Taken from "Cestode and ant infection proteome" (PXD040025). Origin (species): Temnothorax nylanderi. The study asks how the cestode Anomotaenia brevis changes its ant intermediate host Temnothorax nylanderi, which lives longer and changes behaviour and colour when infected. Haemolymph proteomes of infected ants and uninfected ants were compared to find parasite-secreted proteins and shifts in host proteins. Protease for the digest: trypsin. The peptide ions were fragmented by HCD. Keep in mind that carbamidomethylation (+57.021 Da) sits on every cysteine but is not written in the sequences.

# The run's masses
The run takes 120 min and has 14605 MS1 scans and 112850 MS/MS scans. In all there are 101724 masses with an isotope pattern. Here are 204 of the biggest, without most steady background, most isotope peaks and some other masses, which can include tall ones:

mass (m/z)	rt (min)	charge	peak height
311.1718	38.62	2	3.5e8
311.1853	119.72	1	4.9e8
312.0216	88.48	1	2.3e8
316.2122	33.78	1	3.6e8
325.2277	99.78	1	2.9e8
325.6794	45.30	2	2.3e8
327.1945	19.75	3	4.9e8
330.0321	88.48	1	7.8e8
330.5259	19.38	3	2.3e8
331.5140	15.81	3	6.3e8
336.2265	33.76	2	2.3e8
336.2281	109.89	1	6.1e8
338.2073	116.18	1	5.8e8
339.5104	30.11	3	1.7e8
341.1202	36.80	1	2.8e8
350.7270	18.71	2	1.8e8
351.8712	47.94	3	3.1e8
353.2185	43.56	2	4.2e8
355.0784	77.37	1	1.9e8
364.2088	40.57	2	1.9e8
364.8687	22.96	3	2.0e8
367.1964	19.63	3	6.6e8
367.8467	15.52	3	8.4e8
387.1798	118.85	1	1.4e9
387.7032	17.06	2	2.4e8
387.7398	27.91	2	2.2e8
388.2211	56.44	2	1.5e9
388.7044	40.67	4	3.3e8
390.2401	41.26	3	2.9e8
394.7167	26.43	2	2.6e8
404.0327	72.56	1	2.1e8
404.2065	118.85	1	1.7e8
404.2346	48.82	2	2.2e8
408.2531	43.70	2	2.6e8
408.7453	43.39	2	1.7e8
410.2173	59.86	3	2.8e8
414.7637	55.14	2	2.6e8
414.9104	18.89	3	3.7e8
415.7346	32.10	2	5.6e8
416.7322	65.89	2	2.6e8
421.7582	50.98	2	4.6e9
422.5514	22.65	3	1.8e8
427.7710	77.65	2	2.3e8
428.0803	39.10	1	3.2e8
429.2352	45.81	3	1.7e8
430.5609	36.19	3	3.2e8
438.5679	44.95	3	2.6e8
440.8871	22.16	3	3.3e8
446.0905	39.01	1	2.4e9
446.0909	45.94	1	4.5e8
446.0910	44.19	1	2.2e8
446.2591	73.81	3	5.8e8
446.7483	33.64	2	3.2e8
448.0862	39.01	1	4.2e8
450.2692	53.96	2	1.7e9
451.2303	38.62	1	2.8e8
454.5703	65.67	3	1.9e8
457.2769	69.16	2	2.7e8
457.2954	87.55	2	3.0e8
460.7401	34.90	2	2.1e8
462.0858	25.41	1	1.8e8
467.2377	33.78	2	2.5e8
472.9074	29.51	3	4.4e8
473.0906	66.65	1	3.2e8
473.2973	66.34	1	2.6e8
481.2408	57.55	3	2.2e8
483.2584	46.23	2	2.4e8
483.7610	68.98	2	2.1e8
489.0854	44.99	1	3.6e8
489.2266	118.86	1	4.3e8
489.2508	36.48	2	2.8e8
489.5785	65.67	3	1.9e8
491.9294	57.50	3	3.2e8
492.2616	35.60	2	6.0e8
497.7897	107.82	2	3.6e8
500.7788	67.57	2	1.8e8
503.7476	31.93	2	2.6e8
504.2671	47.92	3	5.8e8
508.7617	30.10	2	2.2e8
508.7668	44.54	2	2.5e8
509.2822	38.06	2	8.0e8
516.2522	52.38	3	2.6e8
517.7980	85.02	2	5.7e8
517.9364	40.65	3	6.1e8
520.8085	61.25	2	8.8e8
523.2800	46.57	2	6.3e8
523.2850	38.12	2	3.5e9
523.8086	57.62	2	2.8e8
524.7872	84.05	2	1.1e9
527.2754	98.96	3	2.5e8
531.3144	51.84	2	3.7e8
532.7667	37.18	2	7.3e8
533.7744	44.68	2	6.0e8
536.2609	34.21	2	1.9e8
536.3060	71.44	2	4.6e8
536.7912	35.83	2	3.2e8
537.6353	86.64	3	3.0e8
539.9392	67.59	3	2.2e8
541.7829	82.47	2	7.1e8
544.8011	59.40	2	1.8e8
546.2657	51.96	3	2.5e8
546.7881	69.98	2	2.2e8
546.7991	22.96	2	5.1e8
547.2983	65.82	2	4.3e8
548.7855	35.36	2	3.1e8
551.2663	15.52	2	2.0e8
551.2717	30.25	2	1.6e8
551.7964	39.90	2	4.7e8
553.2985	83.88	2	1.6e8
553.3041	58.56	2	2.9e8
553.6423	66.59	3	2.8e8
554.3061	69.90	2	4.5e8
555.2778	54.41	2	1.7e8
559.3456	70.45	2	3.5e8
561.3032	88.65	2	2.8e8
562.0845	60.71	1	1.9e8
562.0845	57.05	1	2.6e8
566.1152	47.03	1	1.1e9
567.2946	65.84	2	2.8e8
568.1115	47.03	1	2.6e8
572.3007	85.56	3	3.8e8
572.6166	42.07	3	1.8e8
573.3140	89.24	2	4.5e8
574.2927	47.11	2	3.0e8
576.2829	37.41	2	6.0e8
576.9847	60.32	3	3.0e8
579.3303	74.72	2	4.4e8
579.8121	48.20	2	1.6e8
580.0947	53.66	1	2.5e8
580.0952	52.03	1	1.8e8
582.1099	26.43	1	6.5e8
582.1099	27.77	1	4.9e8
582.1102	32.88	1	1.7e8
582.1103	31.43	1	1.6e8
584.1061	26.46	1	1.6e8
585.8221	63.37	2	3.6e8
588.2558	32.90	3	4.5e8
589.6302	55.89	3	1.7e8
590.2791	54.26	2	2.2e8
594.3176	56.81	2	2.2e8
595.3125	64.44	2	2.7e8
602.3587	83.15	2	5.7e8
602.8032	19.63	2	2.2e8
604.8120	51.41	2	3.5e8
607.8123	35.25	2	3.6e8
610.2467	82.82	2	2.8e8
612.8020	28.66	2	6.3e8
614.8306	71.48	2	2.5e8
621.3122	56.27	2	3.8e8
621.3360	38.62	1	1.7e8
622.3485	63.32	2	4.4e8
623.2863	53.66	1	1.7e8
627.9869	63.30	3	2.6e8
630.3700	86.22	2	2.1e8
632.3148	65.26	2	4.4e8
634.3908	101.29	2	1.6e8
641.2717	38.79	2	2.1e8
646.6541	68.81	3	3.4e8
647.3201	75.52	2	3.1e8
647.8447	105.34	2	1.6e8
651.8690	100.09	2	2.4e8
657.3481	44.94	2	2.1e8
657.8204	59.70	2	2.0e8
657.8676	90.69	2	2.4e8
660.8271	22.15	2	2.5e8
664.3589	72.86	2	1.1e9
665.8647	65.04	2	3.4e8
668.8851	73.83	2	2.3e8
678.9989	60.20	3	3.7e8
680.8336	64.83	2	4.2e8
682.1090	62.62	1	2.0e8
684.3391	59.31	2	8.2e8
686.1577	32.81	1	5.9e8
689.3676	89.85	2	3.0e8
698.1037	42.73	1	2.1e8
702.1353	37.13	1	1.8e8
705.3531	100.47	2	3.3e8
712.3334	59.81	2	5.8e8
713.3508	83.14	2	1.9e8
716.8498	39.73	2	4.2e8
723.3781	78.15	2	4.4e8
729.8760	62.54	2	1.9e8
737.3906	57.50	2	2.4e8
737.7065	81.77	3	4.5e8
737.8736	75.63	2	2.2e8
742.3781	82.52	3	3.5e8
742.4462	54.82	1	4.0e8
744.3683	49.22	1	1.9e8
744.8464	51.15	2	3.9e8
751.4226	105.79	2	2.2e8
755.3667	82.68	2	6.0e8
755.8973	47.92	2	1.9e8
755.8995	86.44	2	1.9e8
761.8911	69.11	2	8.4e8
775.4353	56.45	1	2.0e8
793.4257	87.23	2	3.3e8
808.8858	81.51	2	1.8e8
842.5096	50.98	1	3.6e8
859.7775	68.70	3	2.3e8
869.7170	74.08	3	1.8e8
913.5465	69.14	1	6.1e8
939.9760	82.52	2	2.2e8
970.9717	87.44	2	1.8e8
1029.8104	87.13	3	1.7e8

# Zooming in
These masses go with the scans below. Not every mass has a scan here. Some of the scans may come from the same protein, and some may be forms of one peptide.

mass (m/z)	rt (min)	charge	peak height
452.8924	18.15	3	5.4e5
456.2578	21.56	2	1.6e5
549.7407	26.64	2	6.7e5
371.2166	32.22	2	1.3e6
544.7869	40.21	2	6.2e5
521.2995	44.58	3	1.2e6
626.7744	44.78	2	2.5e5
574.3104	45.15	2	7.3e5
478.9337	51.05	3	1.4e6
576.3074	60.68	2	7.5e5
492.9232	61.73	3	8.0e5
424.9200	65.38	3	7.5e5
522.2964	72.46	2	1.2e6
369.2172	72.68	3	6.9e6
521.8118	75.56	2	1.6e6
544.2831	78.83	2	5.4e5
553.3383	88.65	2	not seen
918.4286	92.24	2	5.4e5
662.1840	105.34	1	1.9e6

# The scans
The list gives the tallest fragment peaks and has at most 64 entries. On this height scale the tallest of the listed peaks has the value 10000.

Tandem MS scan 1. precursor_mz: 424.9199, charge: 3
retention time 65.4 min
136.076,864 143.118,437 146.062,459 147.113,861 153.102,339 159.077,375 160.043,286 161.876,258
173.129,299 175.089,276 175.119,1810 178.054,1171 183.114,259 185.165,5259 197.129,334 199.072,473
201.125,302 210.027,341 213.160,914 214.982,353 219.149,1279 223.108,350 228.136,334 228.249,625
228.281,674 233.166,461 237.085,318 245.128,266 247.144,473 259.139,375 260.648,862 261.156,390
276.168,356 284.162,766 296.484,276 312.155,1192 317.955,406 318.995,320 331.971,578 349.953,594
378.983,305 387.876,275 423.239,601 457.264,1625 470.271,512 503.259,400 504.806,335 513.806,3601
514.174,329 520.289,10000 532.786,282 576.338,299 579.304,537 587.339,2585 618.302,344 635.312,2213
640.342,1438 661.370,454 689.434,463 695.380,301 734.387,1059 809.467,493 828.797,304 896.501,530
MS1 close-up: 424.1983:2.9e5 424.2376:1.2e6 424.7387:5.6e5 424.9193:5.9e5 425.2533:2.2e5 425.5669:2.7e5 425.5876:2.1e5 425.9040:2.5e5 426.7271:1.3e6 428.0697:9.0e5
Peptide: VFLSSIRPPTR - very likely
Source protein: Staphylococcal nuclease domain-containing protein 1 (DBV15_08045, A0A4S2KHD5, Temnothorax longispinosus)
Peak identities: [(175.119, "y1"), (219.149, "a2"), (247.144, "b2"), (259.139, "y2-NH3"), (276.168, "y2"), (457.264, "y8(2+)"), (470.271, "y4"), (504.806, "y9-H2O(2+)"), (513.806, "y9(2+)"), (587.339, "y10(2+)"), (809.467, "y7-NH3"), (896.501, "y8-NH3")]

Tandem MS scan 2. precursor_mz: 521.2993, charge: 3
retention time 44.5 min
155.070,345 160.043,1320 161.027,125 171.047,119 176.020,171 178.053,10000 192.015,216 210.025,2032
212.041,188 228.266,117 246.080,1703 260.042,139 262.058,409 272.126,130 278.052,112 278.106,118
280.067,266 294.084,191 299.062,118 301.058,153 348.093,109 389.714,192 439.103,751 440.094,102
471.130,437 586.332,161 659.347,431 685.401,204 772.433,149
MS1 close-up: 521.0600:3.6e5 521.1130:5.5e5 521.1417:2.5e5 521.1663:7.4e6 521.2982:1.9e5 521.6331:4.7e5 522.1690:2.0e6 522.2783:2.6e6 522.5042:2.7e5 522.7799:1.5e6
Peptide: KLDQGVHVVVGTPGR - toss-up
Source protein: Eukaryotic initiation factor 4A (LOC112462002, A0A6J1QQK2, Temnothorax curvispinosus), if the peptide is right
Peak identities: [(389.714, "b7(2+)"), (586.332, "y6"), (685.401, "y7")]

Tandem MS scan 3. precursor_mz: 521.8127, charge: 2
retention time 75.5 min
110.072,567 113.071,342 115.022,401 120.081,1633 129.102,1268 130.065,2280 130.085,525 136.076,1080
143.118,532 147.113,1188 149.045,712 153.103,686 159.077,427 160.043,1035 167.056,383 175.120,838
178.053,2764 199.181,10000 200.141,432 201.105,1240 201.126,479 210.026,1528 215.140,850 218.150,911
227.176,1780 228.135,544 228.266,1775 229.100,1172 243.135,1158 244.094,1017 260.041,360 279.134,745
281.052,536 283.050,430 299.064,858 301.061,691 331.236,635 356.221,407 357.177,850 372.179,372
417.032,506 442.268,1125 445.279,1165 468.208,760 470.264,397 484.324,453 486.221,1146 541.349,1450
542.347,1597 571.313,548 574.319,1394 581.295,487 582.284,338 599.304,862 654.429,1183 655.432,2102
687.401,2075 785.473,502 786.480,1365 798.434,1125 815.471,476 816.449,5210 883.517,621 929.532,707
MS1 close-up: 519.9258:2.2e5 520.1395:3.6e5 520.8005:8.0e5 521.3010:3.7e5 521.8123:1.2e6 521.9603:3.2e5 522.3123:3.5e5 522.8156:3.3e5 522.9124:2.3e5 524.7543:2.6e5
Peptide: LIELENIAK - near certain
Source protein: Staphylococcal nuclease domain-containing protein 1 (DBV15_08045, A0A4S2KHD5, Temnothorax longispinosus)
Peak identities: [(129.102, "y1-H2O"), (130.085, "y1-NH3"), (147.113, "y1"), (199.181, "a2"), (200.141, "y2-H2O"), (201.126, "y2-NH3"), (218.150, "y2"), (227.176, "b2"), (331.236, "y3"), (356.221, "b3"), (357.177, "int(LEN)"), (372.179, "int(ELE)"), (445.279, "y4"), (470.264, "int(LENI)"), (486.221, "int(ELEN)"), (574.319, "y5"), (687.401, "y6"), (798.434, "y7-H2O"), (816.449, "y7"), (929.532, "y8")]
Probable second peptide in the scan: GTPMIGPLVR [z=2] - b2 159.077, y1 175.120, y4 484.324, y5 541.349, y6 654.429, y7 785.473

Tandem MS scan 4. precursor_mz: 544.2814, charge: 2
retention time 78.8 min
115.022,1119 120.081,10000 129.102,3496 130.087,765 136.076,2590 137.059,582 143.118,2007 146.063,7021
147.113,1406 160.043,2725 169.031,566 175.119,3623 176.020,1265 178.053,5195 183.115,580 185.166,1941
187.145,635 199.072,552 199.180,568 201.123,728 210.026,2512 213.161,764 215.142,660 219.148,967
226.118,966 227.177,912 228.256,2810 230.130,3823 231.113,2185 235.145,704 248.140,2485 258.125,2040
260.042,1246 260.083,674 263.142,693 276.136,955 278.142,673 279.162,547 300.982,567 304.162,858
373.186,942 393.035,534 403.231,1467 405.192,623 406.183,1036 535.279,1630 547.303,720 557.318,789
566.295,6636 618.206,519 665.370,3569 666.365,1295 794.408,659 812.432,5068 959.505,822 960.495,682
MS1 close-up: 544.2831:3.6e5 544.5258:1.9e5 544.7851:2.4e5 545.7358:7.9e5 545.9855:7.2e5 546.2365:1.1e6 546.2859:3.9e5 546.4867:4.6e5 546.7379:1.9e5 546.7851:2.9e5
Peptide: QFFVYVER - near certain
Source protein: Eukaryotic initiation factor 4A (LOC112462002, A0A6J1QQK2, Temnothorax curvispinosus)
Peak identities: [(120.081, "imm. F"), (136.076, "imm. Y"), (175.119, "y1"), (248.140, "a2"), (258.125, "b2-H2O"), (276.136, "b2"), (304.162, "y2"), (403.231, "y3"), (405.192, "b3-H2O"), (535.279, "precursor-H2O(2+)"), (566.295, "y4"), (812.432, "y6"), (959.505, "y7")]

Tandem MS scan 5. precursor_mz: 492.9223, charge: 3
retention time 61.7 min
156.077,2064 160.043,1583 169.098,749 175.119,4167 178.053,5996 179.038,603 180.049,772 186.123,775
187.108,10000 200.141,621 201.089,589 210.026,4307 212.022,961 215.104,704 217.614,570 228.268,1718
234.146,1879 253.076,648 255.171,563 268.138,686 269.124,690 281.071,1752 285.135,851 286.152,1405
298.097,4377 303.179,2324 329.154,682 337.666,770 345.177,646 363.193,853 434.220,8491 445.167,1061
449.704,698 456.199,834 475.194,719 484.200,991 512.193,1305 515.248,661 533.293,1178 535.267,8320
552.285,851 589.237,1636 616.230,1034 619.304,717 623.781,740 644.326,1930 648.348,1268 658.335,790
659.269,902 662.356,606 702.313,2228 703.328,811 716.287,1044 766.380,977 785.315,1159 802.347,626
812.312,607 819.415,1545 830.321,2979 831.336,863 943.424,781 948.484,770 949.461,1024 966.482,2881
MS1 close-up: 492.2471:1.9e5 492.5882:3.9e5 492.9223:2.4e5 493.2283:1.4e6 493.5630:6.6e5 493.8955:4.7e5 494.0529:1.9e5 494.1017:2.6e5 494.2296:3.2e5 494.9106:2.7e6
Peptide: SSHYNLLQVAESK via the M+1 peak - near certain
Source protein: Staphylococcal nuclease domain-containing protein 1 (DBV15_08045, A0A4S2KHD5, Temnothorax longispinosus)
Peak identities: [(217.614, "y4(2+)"), (234.146, "y2"), (345.177, "y3-H2O"), (363.193, "y3"), (434.220, "y4"), (475.194, "b4"), (533.293, "y5"), (589.237, "b5"), (644.326, "y6-NH3"), (702.313, "b6")]

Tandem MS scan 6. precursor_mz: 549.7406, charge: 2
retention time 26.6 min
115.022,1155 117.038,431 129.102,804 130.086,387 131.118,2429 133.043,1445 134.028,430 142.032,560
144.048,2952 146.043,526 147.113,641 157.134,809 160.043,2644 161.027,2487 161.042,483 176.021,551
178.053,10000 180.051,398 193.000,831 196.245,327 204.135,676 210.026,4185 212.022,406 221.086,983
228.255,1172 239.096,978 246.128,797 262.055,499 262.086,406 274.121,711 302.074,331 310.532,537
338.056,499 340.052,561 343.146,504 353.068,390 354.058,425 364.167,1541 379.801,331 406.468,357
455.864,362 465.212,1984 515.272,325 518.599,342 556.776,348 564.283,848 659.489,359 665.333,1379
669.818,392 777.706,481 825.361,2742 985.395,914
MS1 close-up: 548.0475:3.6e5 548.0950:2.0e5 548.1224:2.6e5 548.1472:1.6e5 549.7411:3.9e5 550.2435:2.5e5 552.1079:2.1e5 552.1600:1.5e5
Peptide: LCCTVTCGK - near certain
Source protein: Staphylococcal nuclease domain-containing protein 1 (DBV15_08045, A0A4S2KHD5, Temnothorax longispinosus)
Peak identities: [(129.102, "y1-H2O"), (130.086, "y1-NH3"), (133.043, "imm. C(cam)"), (147.113, "y1"), (204.135, "y2"), (246.128, "a2"), (274.121, "b2"), (364.167, "y3"), (465.212, "y4"), (564.283, "y5"), (665.333, "y6"), (825.361, "y7"), (985.395, "y8")]

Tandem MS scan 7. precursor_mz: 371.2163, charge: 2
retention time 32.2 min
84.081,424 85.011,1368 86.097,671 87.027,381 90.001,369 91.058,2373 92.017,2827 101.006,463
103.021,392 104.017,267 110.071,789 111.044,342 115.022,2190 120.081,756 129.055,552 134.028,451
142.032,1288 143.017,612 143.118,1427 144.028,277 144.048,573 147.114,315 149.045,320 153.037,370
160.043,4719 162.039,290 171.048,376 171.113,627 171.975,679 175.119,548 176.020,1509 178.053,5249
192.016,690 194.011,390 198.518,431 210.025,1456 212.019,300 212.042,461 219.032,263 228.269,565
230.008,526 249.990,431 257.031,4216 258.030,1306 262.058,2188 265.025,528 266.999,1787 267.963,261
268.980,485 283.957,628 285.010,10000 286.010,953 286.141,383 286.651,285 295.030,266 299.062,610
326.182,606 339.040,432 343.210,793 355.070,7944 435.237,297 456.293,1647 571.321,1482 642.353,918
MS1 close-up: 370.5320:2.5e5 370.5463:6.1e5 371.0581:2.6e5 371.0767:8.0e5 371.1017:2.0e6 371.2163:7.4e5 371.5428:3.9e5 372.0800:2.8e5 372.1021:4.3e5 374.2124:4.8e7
Peptide: VADLPAR - very likely
Source protein: Staphylococcal nuclease domain-containing protein 1 (DBV15_08045, A0A4S2KHD5, Temnothorax longispinosus)
Peak identities: [(86.097, "imm. L/I"), (143.118, "a2"), (171.113, "b2"), (175.119, "y1"), (286.141, "b3"), (326.182, "y3-NH3"), (343.210, "y3"), (456.293, "y4"), (571.321, "y5"), (642.353, "y6")]

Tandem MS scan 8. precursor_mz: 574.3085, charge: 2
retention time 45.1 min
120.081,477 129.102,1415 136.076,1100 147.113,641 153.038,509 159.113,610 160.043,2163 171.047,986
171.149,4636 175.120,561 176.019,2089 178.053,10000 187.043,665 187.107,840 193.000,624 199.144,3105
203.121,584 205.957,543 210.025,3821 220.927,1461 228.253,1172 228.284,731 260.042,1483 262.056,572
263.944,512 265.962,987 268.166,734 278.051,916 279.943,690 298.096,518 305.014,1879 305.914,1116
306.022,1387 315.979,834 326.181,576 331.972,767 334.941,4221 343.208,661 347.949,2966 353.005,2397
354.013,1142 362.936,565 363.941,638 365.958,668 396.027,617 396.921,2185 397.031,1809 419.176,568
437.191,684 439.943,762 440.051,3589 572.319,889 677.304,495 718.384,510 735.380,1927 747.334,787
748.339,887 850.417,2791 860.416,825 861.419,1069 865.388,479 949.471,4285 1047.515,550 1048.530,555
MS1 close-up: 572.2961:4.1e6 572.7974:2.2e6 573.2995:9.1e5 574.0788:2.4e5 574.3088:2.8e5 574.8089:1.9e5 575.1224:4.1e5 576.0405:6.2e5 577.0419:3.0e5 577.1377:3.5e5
Peptide: VVVDYTQPAR - near certain
Source protein: Staphylococcal nuclease domain-containing protein 1 (DBV15_08045, A0A4S2KHD5, Temnothorax longispinosus)
Peak identities: [(136.076, "imm. Y"), (171.149, "a2"), (175.120, "y1"), (199.144, "b2"), (326.181, "y3-NH3"), (343.208, "y3"), (572.319, "y5"), (735.380, "y6"), (850.417, "y7"), (949.471, "y8"), (1048.530, "y9")]

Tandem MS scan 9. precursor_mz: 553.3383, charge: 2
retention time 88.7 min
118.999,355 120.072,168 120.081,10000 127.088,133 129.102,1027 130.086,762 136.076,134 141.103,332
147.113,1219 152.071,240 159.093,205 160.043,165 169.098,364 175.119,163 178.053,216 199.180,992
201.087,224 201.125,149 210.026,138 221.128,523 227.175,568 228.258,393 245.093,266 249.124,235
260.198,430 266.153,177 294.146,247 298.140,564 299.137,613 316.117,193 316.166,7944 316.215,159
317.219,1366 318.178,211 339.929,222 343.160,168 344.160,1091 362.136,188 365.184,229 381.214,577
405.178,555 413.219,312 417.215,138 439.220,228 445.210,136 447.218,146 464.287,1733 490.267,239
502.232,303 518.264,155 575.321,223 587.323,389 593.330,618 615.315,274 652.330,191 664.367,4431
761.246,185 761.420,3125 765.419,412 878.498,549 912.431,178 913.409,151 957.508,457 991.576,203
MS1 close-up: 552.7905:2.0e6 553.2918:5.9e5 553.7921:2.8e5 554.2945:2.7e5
Peptide: ILLLNVEYK via the M+1 peak - very likely
Source protein: Staphylococcal nuclease domain-containing protein 1 (DBV15_08045, A0A4S2KHD5, Temnothorax longispinosus)
Peak identities: [(129.102, "y1-H2O"), (130.086, "y1-NH3"), (136.076, "imm. Y"), (147.113, "y1"), (199.180, "a2"), (227.175, "b2"), (439.220, "y3"), (652.330, "y5"), (765.419, "y6"), (878.498, "y7"), (991.576, "y8")]

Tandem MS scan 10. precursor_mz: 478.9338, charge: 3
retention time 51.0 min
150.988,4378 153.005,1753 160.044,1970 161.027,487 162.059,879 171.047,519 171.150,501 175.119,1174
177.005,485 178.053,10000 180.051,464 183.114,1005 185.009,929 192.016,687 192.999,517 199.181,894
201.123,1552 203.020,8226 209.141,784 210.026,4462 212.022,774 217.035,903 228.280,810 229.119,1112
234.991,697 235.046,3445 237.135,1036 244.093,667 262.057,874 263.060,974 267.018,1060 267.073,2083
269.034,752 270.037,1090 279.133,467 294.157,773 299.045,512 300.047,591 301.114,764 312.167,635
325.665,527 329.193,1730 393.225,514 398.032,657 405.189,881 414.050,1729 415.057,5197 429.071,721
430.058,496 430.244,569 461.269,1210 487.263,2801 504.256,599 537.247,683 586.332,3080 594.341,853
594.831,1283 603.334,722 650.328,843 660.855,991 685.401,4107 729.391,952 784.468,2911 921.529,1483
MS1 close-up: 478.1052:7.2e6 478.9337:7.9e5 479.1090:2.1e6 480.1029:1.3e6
Peptide: LDQGVHVVVGTPGR via the M+1 peak - near certain
Source protein: Eukaryotic initiation factor 4A (LOC112462002, A0A6J1QQK2, Temnothorax curvispinosus)
Peak identities: [(175.119, "y1"), (201.123, "a2"), (229.119, "b2"), (294.157, "int(GVH)"), (301.114, "int(DQG)"), (312.167, "y3-NH3"), (325.665, "b6(2+)"), (329.193, "y3"), (393.225, "int(GVHV)"), (430.244, "y4"), (461.269, "y9(2+)"), (487.263, "y5"), (586.332, "y6"), (594.341, "y12-H2O(2+)"), (594.831, "y12-NH3(2+)"), (650.328, "b6"), (660.855, "y13(2+)"), (685.401, "y7"), (784.468, "y8"), (921.529, "y9")]

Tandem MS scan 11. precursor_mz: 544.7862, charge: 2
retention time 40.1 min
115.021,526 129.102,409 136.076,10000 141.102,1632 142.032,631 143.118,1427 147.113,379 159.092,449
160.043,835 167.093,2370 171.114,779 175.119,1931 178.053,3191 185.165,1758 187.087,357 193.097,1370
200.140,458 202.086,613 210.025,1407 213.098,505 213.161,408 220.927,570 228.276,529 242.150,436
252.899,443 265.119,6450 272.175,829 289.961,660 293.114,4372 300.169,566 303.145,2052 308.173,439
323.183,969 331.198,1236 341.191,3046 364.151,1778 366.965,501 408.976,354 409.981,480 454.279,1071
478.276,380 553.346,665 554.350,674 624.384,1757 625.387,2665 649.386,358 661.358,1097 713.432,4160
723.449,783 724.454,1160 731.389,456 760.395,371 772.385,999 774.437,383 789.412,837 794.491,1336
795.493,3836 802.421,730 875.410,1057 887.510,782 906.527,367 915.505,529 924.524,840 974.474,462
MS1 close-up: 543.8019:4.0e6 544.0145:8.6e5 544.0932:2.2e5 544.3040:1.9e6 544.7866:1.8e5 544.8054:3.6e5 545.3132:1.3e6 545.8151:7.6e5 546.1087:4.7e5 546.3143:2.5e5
Peptide: IVDLSNDPSK via the M+1 peak - likely
Source protein: Staphylococcal nuclease domain-containing protein 1 (DBV15_08045, A0A4S2KHD5, Temnothorax longispinosus), if the peptide is right
Peak identities: [(129.102, "y1-H2O"), (147.113, "y1"), (185.165, "a2"), (213.161, "b2"), (331.198, "y3"), (760.395, "y7"), (875.410, "y8"), (974.474, "y9")]

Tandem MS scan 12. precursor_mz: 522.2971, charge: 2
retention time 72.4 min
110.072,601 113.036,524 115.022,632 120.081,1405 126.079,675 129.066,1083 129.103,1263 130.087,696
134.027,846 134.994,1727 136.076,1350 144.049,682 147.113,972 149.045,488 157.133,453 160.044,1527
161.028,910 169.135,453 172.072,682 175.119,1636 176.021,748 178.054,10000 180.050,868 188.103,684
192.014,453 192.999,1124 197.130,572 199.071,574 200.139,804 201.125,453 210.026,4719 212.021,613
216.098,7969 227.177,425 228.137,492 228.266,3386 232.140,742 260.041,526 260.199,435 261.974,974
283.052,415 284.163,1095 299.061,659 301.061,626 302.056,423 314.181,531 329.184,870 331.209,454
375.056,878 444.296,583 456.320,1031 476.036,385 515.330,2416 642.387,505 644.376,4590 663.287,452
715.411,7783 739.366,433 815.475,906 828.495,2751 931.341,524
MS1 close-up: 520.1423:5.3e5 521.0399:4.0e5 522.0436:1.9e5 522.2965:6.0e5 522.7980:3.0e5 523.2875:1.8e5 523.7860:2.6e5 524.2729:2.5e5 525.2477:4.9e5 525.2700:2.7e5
Peptide: TNIAEALVGR - near certain
Source protein: Staphylococcal nuclease domain-containing protein 1 (DBV15_08045, A0A4S2KHD5, Temnothorax longispinosus)
Peak identities: [(175.119, "y1"), (188.103, "a2"), (199.071, "b2-NH3"), (216.098, "b2"), (232.140, "y2"), (314.181, "y3-NH3"), (329.184, "b3"), (331.209, "y3"), (444.296, "y4"), (515.330, "y5"), (644.376, "y6"), (715.411, "y7"), (828.495, "y8")]

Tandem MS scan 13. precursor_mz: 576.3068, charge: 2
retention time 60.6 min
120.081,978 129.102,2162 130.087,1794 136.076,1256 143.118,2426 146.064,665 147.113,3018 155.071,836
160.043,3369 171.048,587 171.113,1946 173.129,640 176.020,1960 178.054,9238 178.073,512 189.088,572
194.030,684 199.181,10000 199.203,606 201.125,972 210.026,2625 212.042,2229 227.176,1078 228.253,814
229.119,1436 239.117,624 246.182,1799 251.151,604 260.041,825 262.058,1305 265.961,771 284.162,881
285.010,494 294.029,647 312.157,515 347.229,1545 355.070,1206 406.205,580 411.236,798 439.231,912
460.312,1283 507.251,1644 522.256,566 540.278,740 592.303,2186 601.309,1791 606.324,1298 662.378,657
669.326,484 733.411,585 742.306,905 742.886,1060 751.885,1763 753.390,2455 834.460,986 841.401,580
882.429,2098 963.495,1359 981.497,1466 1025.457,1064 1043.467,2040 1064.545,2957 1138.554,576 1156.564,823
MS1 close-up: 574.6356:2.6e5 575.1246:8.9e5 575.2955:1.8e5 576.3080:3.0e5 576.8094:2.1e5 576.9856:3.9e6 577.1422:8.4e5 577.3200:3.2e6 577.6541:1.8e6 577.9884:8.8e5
Peptide: AVVEFVTSGSR - near certain
Source protein: Staphylococcal nuclease domain-containing protein 1 (DBV15_08045, A0A4S2KHD5, Temnothorax longispinosus)
Peak identities: [(120.081, "imm. F"), (143.118, "a2"), (171.113, "b2"), (406.205, "y4"), (507.251, "y5"), (606.324, "y6"), (753.390, "y7"), (882.429, "y8"), (963.495, "y9-H2O"), (981.497, "y9")]

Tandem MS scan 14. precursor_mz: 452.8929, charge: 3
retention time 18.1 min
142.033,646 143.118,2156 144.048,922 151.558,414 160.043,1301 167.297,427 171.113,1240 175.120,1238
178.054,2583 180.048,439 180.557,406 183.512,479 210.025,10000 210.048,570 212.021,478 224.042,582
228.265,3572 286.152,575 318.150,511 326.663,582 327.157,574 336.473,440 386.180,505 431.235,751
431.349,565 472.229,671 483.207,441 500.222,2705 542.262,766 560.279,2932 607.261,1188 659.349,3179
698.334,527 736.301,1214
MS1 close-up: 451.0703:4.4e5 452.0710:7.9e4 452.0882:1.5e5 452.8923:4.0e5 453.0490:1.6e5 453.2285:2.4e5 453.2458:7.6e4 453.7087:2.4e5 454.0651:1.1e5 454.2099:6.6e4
Peptide: DNRNPTVEQQR - near certain
Source protein: Staphylococcal nuclease domain-containing protein 1 (DBV15_08045, A0A4S2KHD5, Temnothorax longispinosus)
Peak identities: [(175.120, "y1"), (286.152, "y2-NH3"), (386.180, "b3"), (431.235, "y3"), (472.229, "a4"), (500.222, "b4"), (542.262, "y4-H2O"), (560.279, "y4"), (659.349, "y5")]

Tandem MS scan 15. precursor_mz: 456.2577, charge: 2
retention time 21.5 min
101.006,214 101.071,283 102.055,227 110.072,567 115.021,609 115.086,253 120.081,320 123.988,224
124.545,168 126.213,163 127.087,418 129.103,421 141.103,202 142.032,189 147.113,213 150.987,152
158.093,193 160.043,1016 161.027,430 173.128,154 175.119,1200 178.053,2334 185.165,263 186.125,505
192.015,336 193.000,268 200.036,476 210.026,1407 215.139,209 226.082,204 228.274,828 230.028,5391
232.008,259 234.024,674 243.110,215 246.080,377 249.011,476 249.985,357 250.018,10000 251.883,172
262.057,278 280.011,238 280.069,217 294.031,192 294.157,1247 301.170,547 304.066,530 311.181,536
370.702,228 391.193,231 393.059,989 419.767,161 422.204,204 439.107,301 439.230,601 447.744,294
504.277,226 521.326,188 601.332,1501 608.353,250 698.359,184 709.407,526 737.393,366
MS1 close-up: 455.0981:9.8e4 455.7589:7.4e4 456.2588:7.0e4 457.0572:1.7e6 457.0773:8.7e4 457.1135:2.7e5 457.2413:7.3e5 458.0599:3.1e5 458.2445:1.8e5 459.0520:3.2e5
Peptide: RGPPLSER - near certain
Source protein: Uncharacterized protein (DBV15_02651, A0A4S2K9W4, Temnothorax longispinosus)
Peak identities: [(102.055, "imm. E"), (158.093, "y1-NH3"), (175.119, "y1"), (294.157, "b3-NH3"), (301.170, "y5(2+)"), (311.181, "b3"), (391.193, "y3"), (447.744, "precursor-NH3(2+)"), (504.277, "y4"), (521.326, "b5"), (601.332, "y5"), (608.353, "b6"), (737.393, "b7")]

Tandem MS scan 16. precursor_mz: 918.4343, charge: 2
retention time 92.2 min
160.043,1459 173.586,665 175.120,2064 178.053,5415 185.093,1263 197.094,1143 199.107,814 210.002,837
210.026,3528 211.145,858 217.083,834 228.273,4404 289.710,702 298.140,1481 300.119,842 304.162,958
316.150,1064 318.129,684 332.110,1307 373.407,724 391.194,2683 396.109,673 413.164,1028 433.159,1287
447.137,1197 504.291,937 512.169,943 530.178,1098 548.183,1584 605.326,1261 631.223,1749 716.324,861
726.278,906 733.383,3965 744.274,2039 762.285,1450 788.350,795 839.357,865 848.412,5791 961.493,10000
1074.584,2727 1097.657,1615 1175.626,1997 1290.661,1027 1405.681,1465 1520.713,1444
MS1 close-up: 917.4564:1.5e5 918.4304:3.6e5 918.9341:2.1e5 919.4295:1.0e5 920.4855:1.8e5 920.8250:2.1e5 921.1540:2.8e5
Peptide: (+42.01)-ATTDDDTIIDQTLSER - near certain
Source protein: HIG1 domain family member 1A, mitochondrial-like isoform X1 (LOC112459658, A0A6J1QD37, Temnothorax curvispinosus)
Peak identities: [(175.120, "y1"), (197.094, "b2-H2O"), (217.083, "int(TD)"), (298.140, "b3-H2O"), (300.119, "int(TTD-H2O)"), (304.162, "y2"), (316.150, "b3"), (318.129, "int(TTD)"), (332.110, "int(TDD)"), (391.194, "y3"), (413.164, "b4-H2O"), (433.159, "int(TTDD)"), (447.137, "int(TDDD)"), (605.326, "y5"), (733.383, "y6"), (744.274, "b7-H2O"), (762.285, "b7"), (848.412, "y7"), (961.493, "y8"), (1074.584, "y9"), (1175.626, "y10"), (1290.661, "y11"), (1405.681, "y12"), (1520.713, "y13")]

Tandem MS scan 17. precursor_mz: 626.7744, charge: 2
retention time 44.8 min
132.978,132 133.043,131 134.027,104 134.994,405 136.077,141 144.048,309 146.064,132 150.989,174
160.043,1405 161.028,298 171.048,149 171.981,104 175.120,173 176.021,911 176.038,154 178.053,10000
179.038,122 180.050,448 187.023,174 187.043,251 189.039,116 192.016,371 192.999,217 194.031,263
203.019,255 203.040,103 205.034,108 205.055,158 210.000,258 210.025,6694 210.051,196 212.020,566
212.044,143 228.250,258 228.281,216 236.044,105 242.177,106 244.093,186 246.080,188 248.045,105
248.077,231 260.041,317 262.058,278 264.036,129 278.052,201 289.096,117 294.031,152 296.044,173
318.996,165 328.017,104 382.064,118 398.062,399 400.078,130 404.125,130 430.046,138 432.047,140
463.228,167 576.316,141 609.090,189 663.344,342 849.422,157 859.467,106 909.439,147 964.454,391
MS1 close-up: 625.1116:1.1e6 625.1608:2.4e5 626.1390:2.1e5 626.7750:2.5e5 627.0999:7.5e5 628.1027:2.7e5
Peptide: CQDWSISNSR - very likely
Source protein: Staphylococcal nuclease domain-containing protein 1 (DBV15_08045, A0A4S2KHD5, Temnothorax longispinosus)
Peak identities: [(133.043, "a1"), (175.120, "y1"), (289.096, "b2"), (404.125, "b3"), (463.228, "y4"), (576.316, "y5"), (663.344, "y6"), (849.422, "y7"), (964.454, "y8")]

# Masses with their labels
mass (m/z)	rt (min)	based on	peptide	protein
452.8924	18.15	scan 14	DNRNPTVEQQR	Staphylococcal nuclease domain-containing protein 1 (A0A4S2KHD5)
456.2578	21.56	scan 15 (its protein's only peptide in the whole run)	RGPPLSER	Uncharacterized protein (A0A4S2K9W4) (rests on one peptide)
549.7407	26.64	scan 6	LCCTVTCGK	Staphylococcal nuclease domain-containing protein 1 (A0A4S2KHD5)
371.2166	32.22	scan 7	VADLPAR	Staphylococcal nuclease domain-containing protein 1 (A0A4S2KHD5)
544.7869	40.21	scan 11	IVDLSNDPSK via the M+1 peak (uncertain)	Staphylococcal nuclease domain-containing protein 1 (A0A4S2KHD5), if the peptide is right
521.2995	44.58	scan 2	KLDQGVHVVVGTPGR (uncertain)	Eukaryotic initiation factor 4A (A0A6J1QQK2), if the peptide is right
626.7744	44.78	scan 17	CQDWSISNSR	Staphylococcal nuclease domain-containing protein 1 (A0A4S2KHD5)
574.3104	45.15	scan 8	VVVDYTQPAR	Staphylococcal nuclease domain-containing protein 1 (A0A4S2KHD5)
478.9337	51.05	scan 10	LDQGVHVVVGTPGR via the M+1 peak	Eukaryotic initiation factor 4A (A0A6J1QQK2)
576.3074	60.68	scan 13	AVVEFVTSGSR	Staphylococcal nuclease domain-containing protein 1 (A0A4S2KHD5)
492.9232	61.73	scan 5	SSHYNLLQVAESK via the M+1 peak	Staphylococcal nuclease domain-containing protein 1 (A0A4S2KHD5)
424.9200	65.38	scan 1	VFLSSIRPPTR	Staphylococcal nuclease domain-containing protein 1 (A0A4S2KHD5)
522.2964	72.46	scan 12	TNIAEALVGR	Staphylococcal nuclease domain-containing protein 1 (A0A4S2KHD5)
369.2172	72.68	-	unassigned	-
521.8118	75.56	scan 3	LIELENIAK	Staphylococcal nuclease domain-containing protein 1 (A0A4S2KHD5)
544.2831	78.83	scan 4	QFFVYVER	Eukaryotic initiation factor 4A (A0A6J1QQK2)
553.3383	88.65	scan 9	ILLLNVEYK via the M+1 peak	Staphylococcal nuclease domain-containing protein 1 (A0A4S2KHD5)
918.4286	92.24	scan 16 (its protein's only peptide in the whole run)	(+42.01)-ATTDDDTIIDQTLSER	HIG1 domain family member 1A, mitochondrial-like isoform X1 (A0A6J1QD37) (rests on one peptide)
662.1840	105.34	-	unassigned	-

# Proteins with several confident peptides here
- Scans 1, 3, 5, 6, 7, 8, 9, 12, 13, 14 and 17: 11 peptides of Staphylococcal nuclease domain-containing protein 1 (DBV15_08045, A0A4S2KHD5, Temnothorax longispinosus). These scans cover residues 857-876, 1015-1024, 1082-1092, 1135-1144, 1151-1169, 1185-1197, 1241-1251, 1493-1499 and 1539-1547 of its 1633 residues. Scan 11 may belong here too.
- Scans 4 and 10: 2 peptides of Eukaryotic initiation factor 4A (LOC112462002, A0A6J1QQK2, Temnothorax curvispinosus). These scans cover residues 165-178 and 265-272 of its 423 residues. Scan 2 may belong here too.